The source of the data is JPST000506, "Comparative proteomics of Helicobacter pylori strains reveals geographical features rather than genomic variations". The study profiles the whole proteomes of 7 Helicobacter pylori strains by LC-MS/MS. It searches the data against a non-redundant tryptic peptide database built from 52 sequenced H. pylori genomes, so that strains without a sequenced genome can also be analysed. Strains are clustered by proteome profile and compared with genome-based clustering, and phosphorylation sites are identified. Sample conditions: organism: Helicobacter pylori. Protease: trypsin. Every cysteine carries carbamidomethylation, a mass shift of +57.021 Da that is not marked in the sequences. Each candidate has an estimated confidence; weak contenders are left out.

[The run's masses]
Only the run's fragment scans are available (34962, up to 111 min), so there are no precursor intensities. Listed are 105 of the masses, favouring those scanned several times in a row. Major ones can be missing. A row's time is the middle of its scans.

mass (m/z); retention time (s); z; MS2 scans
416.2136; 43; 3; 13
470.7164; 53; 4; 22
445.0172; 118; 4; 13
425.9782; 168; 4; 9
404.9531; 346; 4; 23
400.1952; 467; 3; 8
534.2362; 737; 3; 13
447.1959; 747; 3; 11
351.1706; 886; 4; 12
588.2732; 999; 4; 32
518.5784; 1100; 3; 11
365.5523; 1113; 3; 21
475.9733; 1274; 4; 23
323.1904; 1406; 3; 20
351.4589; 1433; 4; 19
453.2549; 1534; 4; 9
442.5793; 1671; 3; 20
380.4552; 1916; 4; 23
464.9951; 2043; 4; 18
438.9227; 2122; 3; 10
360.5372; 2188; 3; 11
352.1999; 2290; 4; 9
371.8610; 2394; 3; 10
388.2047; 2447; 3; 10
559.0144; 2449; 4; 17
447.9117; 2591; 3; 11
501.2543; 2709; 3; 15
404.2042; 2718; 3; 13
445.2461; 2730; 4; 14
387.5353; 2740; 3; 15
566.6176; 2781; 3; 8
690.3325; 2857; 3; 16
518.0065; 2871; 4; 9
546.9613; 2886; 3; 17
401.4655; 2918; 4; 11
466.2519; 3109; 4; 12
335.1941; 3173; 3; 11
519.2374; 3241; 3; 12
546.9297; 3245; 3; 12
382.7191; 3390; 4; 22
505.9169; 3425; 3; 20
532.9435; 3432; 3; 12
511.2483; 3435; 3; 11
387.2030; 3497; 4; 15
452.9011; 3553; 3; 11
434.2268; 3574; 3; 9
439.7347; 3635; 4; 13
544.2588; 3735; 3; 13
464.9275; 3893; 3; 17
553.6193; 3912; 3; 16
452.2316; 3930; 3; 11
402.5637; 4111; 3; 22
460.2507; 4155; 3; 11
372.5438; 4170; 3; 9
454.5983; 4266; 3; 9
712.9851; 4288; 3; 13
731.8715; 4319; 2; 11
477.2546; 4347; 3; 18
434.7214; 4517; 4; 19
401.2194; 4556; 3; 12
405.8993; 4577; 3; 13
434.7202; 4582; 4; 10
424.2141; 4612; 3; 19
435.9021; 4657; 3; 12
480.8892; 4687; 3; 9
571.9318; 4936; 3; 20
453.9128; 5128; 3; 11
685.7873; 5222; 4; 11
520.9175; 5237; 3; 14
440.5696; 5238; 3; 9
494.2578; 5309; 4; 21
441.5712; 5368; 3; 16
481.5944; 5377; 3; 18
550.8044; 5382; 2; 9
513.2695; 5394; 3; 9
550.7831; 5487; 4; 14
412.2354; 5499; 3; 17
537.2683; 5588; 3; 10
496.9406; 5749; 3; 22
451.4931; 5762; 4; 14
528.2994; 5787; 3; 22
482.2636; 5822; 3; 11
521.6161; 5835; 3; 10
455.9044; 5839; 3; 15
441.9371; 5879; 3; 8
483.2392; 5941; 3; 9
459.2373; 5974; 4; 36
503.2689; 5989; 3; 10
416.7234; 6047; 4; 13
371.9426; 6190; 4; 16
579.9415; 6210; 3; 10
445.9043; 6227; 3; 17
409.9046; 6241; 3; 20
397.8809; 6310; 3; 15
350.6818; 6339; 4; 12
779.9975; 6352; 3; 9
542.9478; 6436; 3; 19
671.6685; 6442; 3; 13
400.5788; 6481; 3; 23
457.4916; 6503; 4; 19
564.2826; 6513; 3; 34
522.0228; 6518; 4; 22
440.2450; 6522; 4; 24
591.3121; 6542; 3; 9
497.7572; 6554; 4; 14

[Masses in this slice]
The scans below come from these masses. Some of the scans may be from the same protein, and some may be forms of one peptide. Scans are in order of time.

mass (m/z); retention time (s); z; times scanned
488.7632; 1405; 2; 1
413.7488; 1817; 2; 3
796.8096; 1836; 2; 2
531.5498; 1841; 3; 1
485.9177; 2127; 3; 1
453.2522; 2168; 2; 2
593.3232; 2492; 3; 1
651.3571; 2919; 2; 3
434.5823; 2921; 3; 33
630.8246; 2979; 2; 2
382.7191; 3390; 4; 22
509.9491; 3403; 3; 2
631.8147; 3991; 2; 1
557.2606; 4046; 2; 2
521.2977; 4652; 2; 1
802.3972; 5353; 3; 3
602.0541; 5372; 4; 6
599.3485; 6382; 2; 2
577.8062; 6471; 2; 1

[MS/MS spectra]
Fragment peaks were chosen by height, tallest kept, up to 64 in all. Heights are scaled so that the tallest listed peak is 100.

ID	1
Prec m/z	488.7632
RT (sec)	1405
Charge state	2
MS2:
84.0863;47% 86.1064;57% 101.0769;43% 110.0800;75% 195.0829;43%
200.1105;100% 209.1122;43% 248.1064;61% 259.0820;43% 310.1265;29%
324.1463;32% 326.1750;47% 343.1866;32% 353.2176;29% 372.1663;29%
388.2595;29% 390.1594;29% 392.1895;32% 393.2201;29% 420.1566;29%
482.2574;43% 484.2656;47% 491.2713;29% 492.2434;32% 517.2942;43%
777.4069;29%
Peptide candidates:
  AQM[Oxidation]LELQK, probability 90%
Annotated peaks:
y3 388.2595
y4 517.2942
y6 777.4069

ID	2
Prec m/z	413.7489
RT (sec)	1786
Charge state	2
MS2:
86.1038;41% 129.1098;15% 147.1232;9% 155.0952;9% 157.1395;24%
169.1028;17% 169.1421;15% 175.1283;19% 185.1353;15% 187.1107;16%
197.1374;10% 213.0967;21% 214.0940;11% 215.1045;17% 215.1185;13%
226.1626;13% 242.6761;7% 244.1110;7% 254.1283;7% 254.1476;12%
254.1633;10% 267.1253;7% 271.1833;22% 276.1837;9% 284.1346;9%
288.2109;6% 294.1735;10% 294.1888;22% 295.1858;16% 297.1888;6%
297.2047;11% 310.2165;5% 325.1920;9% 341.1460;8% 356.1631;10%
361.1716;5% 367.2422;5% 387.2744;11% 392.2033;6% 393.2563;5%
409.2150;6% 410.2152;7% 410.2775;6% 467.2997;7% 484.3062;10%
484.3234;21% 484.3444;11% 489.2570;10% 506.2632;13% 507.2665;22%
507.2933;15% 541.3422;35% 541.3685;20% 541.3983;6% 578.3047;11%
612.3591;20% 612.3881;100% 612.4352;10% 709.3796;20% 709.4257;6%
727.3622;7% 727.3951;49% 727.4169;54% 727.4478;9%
Peptide candidates:
  VDAGPVLR, probability 99%
Annotated peaks:
a2 187.1107
b2 215.1045
int PVL 310.2165
int AGPV 325.1920
int DAGP 341.1460
y3 387.2744
y4-NH3 467.2997
y4 484.3234
y6 612.3881
y7 727.4169

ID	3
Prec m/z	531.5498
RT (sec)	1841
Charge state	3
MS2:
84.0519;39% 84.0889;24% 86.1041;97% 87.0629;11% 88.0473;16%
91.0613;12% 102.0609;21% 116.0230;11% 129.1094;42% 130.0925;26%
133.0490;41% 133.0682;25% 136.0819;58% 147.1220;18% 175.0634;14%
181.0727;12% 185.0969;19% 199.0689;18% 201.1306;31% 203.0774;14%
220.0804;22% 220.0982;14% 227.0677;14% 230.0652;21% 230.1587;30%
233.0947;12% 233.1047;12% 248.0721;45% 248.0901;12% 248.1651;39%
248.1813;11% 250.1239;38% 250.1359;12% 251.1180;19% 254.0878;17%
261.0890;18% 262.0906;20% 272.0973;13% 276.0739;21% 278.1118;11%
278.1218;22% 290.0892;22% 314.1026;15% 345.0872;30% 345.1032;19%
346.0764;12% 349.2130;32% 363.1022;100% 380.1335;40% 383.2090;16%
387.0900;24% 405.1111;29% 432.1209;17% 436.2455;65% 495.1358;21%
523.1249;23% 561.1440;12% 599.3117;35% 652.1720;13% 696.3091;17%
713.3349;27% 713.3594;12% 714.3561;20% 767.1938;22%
Peptide candidates:
  CSDCEDINYSTTK, probability 99%
Annotated peaks:
a2 220.0804
b2-H2O 230.0652
b2 248.0721
y2 248.1651
b3-H2O 345.0872
y3 349.2130
b3 363.1022
int DCE 405.1111
y4 436.2455
a4 495.1358
b4 523.1249
y5 599.3117
b5 652.1720
y6-NH3 696.3091
y6 713.3349
b6 767.1938

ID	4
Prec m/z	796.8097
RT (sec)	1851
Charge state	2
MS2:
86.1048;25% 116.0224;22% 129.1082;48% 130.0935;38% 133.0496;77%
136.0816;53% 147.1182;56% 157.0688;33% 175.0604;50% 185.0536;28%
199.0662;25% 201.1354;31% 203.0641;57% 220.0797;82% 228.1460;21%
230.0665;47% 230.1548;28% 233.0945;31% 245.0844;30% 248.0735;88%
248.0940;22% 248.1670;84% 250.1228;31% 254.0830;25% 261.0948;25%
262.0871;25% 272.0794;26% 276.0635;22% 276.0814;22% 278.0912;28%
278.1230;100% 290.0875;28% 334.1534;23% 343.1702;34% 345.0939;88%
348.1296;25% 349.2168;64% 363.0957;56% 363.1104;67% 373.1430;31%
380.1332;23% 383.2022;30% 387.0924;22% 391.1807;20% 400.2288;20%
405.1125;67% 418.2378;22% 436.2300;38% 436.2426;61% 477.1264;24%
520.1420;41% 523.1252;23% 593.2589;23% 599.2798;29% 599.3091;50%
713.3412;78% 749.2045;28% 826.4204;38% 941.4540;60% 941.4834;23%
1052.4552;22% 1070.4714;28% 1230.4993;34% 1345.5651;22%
The same neutral mass as scan 3, at another charge and at about the same time. The peaks in common include scan 3's b2, b3, b4, y4, y5 and y6.
Peptide candidates:
  CSDCEDINYSTTK, probability 99%
Annotated peaks:
b2 248.0735
b3 363.0957
y4-H2O 418.2378
y4 436.2426
b4 523.1252
y5 599.3091
y6 713.3412
y7 826.4204
y8 941.4540
y11 1345.5651

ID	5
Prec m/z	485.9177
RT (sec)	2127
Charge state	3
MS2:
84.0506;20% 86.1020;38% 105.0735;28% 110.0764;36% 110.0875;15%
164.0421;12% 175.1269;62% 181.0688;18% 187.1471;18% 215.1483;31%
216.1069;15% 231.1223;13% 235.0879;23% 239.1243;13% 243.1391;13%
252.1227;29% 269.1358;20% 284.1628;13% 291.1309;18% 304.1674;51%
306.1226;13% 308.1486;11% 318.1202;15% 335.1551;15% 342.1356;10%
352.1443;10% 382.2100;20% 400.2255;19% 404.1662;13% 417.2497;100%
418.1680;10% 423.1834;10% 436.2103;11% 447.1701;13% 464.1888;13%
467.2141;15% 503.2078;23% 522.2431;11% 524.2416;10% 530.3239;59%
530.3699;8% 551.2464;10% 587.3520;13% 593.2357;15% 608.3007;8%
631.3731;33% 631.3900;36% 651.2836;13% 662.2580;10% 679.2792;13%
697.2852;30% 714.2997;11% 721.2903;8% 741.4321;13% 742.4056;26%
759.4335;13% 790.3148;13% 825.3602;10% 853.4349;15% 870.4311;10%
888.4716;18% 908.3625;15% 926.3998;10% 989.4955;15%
Peptide candidates:
  SQNHTEQTLLER, probability 99%
Annotated peaks:
y2 304.1674
y3-NH3 400.2255
b7-H2O 2+ 404.1662
y3 417.2497
y4 530.3239
y5 631.3731
b6-H2O 679.2792
b6 697.2852
y6-H2O 741.4321
y6-NH3 742.4056
y6 759.4335
b7 825.3602
y7 888.4716
b8 926.3998

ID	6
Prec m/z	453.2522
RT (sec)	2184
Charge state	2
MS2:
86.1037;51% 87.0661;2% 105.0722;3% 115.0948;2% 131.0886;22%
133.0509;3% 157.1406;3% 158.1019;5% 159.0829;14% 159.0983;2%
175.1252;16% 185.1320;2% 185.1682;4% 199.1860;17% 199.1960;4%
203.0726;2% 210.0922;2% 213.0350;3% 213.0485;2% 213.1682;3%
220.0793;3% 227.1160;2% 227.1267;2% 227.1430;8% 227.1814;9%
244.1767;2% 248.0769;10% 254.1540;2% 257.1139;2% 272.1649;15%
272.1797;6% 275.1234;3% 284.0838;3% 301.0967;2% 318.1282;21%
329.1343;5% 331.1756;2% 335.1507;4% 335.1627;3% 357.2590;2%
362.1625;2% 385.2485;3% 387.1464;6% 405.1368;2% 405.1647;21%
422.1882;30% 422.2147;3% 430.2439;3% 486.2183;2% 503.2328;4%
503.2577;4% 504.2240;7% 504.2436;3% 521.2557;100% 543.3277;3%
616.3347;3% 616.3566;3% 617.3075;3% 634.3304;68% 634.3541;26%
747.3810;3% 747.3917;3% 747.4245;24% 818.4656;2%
Peptide candidates:
  SALIVSCR, probability 99%
Annotated peaks:
int AL 185.1320
b3-H2O 254.1540
b3 272.1649
y2-NH3 318.1282
y2 335.1507
b4 385.2485
y3-NH3 405.1647
y3 422.1882
y4-H2O 503.2328
y4-NH3 504.2240
y4 521.2557
y5-H2O 616.3347
y5-NH3 617.3075
y5 634.3304
y6 747.4245
y7 818.4656

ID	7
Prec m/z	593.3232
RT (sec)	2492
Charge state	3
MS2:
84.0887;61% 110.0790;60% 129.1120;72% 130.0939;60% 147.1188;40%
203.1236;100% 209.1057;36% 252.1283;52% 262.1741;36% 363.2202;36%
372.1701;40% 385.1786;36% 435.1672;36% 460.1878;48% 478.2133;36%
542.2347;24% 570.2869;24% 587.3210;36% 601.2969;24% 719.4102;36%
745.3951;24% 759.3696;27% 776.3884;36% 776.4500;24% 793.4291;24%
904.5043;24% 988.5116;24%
Peptide candidates: none found

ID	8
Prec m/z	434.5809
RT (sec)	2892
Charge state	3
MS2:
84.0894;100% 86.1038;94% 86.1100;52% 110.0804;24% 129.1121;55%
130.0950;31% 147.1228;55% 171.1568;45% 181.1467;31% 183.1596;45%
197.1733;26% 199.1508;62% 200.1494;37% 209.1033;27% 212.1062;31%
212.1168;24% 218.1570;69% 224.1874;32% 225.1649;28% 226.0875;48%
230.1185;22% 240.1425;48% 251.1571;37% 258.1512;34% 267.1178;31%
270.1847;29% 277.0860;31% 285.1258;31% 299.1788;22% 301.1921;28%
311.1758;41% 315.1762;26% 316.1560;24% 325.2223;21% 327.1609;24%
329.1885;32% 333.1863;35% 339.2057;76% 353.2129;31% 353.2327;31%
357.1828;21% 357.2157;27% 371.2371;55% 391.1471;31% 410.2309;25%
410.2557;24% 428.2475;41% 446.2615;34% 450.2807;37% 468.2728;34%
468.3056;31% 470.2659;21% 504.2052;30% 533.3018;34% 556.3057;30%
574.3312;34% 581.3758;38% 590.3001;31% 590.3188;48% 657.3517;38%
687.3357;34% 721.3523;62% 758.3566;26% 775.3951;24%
Peptide candidates:
  VVASAVANGSLDAK, probability 99%
Annotated peaks:
y5-H2O 2+ 258.1512
b3 270.1847
y3-NH3 316.1560
b4-H2O 339.2057
b4 357.2157
b5 428.2475
y4 446.2615
y5 533.3018
y6 590.3188
y7-NH3 687.3357
y8-NH3 758.3566
y8 775.3951

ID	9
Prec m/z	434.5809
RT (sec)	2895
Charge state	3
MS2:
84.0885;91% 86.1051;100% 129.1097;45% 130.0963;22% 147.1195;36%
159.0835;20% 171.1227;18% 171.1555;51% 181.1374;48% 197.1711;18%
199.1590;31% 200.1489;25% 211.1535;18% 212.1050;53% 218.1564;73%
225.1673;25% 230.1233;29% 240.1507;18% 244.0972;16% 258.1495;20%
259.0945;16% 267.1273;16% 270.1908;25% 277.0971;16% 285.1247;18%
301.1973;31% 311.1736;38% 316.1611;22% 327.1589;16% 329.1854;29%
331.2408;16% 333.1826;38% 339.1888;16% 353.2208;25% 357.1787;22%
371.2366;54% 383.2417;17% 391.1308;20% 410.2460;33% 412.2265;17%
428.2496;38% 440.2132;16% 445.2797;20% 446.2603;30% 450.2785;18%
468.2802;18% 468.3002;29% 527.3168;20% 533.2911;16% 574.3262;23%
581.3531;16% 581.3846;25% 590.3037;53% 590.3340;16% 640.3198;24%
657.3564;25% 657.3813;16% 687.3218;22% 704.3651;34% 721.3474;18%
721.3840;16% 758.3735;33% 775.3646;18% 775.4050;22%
Same precursor as scan 8 and at about the same time. Recurring here: scan 8's b5, y4, y5 and y8.
Peptide candidates:
  VVASAVANGSLDAK, probability 99%
Annotated peaks:
y5-H2O 2+ 258.1495
y3 333.1826
b5-H2O 410.2460
b5 428.2496
y4 446.2603
b6 527.3168
y5 533.2911
y6 590.3037
y7-NH3 687.3218
y7 704.3651
y8-NH3 758.3735
y8 775.4050

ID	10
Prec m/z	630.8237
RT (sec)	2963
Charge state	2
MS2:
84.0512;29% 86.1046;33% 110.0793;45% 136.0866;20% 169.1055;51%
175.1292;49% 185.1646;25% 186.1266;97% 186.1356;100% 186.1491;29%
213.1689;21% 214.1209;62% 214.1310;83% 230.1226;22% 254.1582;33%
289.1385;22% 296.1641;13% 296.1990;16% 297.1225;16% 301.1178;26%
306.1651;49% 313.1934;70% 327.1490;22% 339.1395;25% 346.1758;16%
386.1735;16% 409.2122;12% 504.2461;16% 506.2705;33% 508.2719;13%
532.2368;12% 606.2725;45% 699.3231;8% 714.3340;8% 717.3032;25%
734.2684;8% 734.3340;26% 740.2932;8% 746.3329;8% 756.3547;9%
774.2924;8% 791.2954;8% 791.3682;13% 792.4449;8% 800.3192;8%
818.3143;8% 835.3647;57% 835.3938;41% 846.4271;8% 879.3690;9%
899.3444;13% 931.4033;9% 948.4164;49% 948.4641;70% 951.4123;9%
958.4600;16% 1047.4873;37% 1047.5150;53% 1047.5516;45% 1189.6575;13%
Peptide candidates:
  NVVITQGNEMR, probability 99%
Annotated peaks:
a2 186.1266
b2 214.1209
y2-NH3 289.1385
b3-NH3 296.1641
int GNE 301.1178
y2 306.1651
b3 313.1934
y5 606.2725
y6-NH3 717.3032
y6 734.3340
y7 835.3938
y8 948.4641

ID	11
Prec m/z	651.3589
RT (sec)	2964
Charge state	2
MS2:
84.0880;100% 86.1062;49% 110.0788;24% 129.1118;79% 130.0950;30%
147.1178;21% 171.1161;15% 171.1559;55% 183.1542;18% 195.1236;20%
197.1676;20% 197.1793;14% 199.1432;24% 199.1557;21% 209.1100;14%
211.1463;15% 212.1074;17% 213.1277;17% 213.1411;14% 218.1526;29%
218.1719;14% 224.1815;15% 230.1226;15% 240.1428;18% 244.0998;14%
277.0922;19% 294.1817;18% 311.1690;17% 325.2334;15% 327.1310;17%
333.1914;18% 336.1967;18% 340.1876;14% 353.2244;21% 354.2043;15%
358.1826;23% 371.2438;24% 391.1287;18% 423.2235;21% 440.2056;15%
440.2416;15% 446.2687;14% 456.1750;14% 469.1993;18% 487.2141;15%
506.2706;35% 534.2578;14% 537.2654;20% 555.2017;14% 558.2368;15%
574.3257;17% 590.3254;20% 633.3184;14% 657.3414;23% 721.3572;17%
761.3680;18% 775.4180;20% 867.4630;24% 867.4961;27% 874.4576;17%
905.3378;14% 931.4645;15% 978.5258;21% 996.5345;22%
Peptide candidates:
  VVASAVANGSLDAK, probability 90%
Annotated peaks:
b2 199.1432
y2 218.1526
y4 446.2687
y6 590.3254
y8 775.4180
y9 874.4576

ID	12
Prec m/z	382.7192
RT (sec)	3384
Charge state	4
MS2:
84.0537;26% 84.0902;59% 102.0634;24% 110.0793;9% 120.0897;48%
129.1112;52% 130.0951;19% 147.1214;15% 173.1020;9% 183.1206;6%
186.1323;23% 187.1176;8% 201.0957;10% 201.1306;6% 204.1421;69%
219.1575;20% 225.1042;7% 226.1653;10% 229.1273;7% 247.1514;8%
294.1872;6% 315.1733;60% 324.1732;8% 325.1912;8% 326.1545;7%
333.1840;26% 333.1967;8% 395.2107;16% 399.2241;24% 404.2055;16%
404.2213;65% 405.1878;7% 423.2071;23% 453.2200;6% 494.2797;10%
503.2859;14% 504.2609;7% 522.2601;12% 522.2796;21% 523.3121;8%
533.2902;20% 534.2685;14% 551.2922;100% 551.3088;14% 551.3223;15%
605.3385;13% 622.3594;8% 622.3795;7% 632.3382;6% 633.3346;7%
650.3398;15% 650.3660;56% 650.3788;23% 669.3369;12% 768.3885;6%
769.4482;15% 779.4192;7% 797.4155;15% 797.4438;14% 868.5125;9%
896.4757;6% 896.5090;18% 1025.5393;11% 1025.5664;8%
Peptide candidates:
  KPTSHVFVEVAEGK, probability 90%
Annotated peaks:
y3-H2O 315.1733
y3 333.1840
b7 2+ 399.2241
y4 404.2213
y5 503.2859
b9-H2O 2+ 504.2609
b5-H2O 533.2902
b5-NH3 534.2685
b5 551.2922
y6 632.3382
b6-NH3 633.3346
b6 650.3660
int PTSHVF 669.3369
b7-H2O 779.4192
b7 797.4438
a8 868.5125
b8 896.5090
b9 1025.5393

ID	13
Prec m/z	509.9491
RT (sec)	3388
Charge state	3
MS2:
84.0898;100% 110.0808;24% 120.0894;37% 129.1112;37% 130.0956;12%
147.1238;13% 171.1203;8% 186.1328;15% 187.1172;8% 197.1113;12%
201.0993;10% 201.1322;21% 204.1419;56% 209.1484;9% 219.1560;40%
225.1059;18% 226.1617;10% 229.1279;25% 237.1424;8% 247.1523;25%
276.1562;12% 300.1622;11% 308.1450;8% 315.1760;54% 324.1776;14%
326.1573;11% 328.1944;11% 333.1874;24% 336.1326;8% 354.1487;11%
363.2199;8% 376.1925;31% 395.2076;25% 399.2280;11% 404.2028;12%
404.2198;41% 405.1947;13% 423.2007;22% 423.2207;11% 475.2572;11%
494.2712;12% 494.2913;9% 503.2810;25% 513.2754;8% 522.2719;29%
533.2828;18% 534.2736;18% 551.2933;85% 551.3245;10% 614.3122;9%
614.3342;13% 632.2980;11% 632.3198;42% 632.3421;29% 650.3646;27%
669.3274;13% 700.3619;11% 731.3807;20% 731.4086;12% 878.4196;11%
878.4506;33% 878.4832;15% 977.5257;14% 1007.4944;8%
Same neutral mass as scan 12, at another charge and at about the same time. Recurring here: that scan's b5, b6, y4 and y5.
Peptide candidates:
  KPTSHVFVEVAEGK, probability 99%
Annotated peaks:
y4 404.2198
int PTSH 423.2007
int VFVE 475.2572
y5 503.2810
b9 2+ 513.2754
b5-H2O 533.2828
b5-NH3 534.2736
b5 551.2933
y6-H2O 614.3122
y6 632.3198
b6-H2O 632.3421
b6 650.3646
y13 2+ 700.3619
y7 731.3807
y8 878.4506
b8-H2O 878.4832
y9 977.5257

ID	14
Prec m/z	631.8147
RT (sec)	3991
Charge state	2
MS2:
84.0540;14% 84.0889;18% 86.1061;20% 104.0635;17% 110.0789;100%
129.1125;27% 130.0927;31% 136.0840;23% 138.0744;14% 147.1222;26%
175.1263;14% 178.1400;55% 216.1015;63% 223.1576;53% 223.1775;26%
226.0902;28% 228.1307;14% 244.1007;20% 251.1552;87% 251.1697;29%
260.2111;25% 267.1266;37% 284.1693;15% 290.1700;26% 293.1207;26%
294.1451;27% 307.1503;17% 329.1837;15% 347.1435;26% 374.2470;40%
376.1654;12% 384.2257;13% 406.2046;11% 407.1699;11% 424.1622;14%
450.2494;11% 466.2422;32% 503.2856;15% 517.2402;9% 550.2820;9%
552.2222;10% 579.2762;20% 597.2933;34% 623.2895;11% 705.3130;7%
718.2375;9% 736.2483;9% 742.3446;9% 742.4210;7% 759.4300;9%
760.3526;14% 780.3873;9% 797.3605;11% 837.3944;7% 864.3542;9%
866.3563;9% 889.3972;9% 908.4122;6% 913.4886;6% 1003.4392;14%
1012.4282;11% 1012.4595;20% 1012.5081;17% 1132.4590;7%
Peptide candidates:
  HLSQMYENLK, probability 99%
Annotated peaks:
a2 223.1576
b2 251.1552
int LSQ 329.1837
int SQM 347.1435
y3 374.2470
b4 466.2422
y4 503.2856
int QMYE 552.2222
b5-H2O 579.2762
b5 597.2933
parent-NH3 2+ 623.2895
b6-H2O 742.3446
b6 760.3526
b7 889.3972
y7-NH3 908.4122
b8 1003.4392
y8 1012.4595

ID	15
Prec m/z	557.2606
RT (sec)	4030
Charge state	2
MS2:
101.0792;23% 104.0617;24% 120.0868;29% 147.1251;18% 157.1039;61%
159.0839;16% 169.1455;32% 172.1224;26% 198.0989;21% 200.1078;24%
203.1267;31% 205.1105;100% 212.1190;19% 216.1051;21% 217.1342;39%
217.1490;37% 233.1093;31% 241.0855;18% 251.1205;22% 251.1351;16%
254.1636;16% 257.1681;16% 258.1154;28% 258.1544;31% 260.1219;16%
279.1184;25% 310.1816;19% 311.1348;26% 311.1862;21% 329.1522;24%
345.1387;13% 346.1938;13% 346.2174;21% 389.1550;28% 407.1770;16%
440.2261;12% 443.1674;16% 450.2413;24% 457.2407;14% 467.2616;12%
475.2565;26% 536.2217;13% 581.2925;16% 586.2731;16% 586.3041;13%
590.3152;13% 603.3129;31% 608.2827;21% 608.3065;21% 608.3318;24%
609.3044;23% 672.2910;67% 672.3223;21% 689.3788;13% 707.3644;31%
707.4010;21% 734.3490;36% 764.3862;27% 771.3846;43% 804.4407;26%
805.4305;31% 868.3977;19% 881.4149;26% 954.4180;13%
Peptide candidates:
  TMFMQEAQK, probability 90%
Annotated peaks:
y4-H2O 457.2407
y4 475.2565
y5-NH3 586.2731
y5 603.3129
y6 734.3490
y7 881.4149

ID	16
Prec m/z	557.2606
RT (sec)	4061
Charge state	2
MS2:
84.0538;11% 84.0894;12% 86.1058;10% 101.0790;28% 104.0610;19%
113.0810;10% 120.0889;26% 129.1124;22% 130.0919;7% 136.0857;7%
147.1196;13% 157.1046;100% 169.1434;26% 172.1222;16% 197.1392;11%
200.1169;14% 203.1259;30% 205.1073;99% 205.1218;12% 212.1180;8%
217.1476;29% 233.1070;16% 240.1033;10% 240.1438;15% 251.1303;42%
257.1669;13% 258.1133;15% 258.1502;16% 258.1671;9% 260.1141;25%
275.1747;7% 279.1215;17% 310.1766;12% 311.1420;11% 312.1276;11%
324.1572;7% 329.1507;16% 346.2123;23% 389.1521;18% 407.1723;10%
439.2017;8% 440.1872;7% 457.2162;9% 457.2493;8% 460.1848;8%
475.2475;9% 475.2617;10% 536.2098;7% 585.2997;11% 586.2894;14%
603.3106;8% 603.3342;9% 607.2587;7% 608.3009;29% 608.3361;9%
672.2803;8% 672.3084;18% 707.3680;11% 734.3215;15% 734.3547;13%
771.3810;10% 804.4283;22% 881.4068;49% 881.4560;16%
Same precursor as scan 15. Recurring here: that scan's y4, y5, y6 and y7.
Peptide candidates:
  TMFMQEAQK, probability 90%
Annotated peaks:
y2 275.1747
y3 346.2123
y4-H2O 457.2493
y4 475.2475
y5-H2O 585.2997
y5-NH3 586.2894
y5 603.3106
y6 734.3547
y7 881.4068

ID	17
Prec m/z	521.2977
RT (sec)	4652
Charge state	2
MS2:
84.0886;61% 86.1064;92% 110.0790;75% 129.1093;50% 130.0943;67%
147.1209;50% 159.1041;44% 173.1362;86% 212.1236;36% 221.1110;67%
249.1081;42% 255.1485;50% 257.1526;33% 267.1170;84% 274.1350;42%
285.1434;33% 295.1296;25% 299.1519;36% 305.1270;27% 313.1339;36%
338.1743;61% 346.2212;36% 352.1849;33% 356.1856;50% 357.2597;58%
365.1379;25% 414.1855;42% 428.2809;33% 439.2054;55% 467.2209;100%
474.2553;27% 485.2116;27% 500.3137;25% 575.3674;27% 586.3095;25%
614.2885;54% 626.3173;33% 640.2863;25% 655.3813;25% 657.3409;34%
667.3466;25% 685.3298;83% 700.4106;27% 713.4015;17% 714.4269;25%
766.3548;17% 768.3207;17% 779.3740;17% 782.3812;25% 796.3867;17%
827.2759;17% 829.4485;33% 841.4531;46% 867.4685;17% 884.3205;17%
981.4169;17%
Peptide candidates:
  SLEHFAPIK, probability 95%
Annotated peaks:
y4 428.2809
b4 467.2209
b5 614.2885
b6 685.3298
b7 782.3812
y7 841.4531

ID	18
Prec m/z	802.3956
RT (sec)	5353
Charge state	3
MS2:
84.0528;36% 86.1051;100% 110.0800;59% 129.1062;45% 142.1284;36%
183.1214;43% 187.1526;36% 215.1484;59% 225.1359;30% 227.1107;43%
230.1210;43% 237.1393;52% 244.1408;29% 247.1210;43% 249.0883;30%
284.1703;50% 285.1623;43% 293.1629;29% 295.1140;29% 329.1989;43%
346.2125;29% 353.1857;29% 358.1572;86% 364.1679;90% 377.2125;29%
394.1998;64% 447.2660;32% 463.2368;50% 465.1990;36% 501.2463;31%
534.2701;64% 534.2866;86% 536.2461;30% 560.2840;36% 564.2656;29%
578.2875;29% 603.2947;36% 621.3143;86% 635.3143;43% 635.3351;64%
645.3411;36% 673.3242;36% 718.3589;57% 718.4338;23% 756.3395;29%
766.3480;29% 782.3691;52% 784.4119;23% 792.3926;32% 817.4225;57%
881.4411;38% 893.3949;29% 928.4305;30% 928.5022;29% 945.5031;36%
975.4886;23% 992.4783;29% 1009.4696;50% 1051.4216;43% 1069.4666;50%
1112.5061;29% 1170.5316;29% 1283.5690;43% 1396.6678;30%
Peptide candidates:
  ITPEHVASYNNGIQVM[Oxidation]TSTQAK, probability 90%
Annotated peaks:
y3 346.2125
y5 534.2866
b5-H2O 560.2840
b5 578.2875
y6 635.3351
y7 782.3691
b8-H2O 817.4225
y8 881.4411
y9-CH4SO 945.5031
y9-NH3 992.4783
b13 1396.6678

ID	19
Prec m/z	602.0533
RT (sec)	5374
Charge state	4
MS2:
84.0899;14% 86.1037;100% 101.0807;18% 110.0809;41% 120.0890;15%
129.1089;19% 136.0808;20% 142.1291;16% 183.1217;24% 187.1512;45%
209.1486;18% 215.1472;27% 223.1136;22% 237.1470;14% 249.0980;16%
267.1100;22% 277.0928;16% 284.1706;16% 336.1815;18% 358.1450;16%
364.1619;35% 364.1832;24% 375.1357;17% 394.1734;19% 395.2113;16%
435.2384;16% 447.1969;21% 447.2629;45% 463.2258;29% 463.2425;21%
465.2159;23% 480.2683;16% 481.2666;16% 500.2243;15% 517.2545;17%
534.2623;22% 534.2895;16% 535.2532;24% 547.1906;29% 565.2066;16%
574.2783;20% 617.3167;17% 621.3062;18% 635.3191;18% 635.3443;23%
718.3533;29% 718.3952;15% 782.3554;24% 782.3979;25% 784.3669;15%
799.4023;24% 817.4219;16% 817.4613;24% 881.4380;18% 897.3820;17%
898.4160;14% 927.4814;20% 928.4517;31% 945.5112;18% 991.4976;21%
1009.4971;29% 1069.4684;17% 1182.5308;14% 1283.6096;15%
The same neutral mass as scan 18, in a different charge state and at about the same time. Recurring here: scan 18's y5, y6 and y8.
Peptide candidates:
  ITPEHVASYNNGIQVM[Oxidation]TSTQAK, probability 90%
Annotated peaks:
y4 447.2629
y5-NH3 517.2545
y5 534.2895
y6-H2O 617.3167
y6 635.3443
b8-H2O 817.4219
y8 881.4380
y9-H2O 991.4976
y9 1009.4971
b12 1283.6096

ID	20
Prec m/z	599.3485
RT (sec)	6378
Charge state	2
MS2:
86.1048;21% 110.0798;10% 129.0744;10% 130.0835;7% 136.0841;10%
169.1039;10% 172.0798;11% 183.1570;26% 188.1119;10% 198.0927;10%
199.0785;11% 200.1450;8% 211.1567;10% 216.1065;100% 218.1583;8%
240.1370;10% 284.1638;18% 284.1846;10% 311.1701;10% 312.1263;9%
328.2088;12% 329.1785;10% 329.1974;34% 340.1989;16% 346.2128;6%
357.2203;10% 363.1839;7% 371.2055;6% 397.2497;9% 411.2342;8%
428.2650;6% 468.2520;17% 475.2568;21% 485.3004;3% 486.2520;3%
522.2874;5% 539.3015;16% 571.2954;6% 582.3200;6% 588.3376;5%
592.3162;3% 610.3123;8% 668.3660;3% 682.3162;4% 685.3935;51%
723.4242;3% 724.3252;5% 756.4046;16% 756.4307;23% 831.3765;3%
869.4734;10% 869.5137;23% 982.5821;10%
Peptide candidates:
  TNIIAPIEQAK, probability 99%
Annotated peaks:
b3-H2O 311.1701
b3 329.1785
y3 346.2128
int PIEQ 468.2520
y4 475.2568
y5 588.3376
y6-NH3 668.3660
y6 685.3935
y7 756.4307
y8 869.5137
y9 982.5821

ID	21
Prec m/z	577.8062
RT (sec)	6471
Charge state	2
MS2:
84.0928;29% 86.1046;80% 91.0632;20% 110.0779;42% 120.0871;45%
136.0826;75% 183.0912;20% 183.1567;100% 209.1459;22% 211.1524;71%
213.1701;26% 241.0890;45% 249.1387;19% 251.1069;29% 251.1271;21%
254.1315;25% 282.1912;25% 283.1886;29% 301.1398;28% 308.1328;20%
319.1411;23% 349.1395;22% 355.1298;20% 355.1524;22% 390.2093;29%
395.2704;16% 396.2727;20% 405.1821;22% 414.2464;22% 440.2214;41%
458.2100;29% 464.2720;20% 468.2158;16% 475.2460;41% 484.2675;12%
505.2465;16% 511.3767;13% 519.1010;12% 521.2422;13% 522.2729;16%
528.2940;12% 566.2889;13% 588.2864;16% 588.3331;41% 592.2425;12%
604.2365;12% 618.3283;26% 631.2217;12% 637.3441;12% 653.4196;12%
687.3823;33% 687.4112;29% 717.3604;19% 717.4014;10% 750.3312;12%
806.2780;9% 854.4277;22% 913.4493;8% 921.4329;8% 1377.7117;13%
Peptide candidates:
  [Gln->pyro-Glu]-QENIVIYHR, probability 90%
Annotated peaks:
b3 355.1298
a4 440.2214
b4 468.2158
y3 475.2460
y4 588.3331

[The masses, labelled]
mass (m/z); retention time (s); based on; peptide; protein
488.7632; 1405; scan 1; AQM[Oxidation]LELQK; DUF342 domain-containing protein (A0AAD1DD25)
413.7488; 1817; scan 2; VDAGPVLR; rplV
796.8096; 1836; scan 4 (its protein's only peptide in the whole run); CSDCEDINYSTTK; rpmG (rests on one peptide)
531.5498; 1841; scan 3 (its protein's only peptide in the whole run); CSDCEDINYSTTK; rpmG (rests on one peptide)
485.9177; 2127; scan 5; SQNHTEQTLLER; M23 family metallopeptidase (A0AAE7DU62)
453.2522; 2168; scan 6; SALIVSCR; rplV
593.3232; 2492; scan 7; not assigned; -
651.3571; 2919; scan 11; VVASAVANGSLDAK; rplV
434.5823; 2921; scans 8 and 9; VVASAVANGSLDAK; rplV
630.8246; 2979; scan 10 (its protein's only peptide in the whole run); NVVITQGNEMR; hypA (rests on one peptide)
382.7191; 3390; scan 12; KPTSHVFVEVAEGK; rplV
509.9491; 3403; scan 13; KPTSHVFVEVAEGK; rplV
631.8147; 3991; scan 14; HLSQMYENLK; DUF342 domain-containing protein (A0AAD1DD25)
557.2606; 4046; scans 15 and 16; TMFMQEAQK; Outer membrane protein (A0AAX0RKH7)
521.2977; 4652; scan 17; SLEHFAPIK; DUF342 domain-containing protein (A0AAD1DD25)
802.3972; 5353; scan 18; ITPEHVASYNNGIQVM[Oxidation]TSTQAK; Lipoprotein (A0AB74KNG1)
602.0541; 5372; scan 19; ITPEHVASYNNGIQVM[Oxidation]TSTQAK; Lipoprotein (A0AB74KNG1)
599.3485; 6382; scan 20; TNIIAPIEQAK; M23 family metallopeptidase (A0AAE7DU62)
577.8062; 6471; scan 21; [Gln->pyro-Glu]-QENIVIYHR; DUF342 domain-containing protein (A0AAD1DD25)

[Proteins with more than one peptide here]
- Scans 1, 14, 17 and 21: 4 peptides of DUF342 domain-containing protein (HPATCC43504_01073, A0AAD1DD25). These scans cover residues 2-10, 143-152, 533-540 and 569-577 of its 614 residues.
- Scans 2, 6, 8, 9, 11, 12 and 13: 4 peptides of Large ribosomal subunit protein uL22 (rplV, P56047). These scans cover residues 49-78 and 93-106 of its 122 residues.
- Scans 5 and 20: 2 peptides of M23 family metallopeptidase (HK440_02850, A0AAE7DU62). These scans cover residues 260-271 and 424-434 of its 440 residues.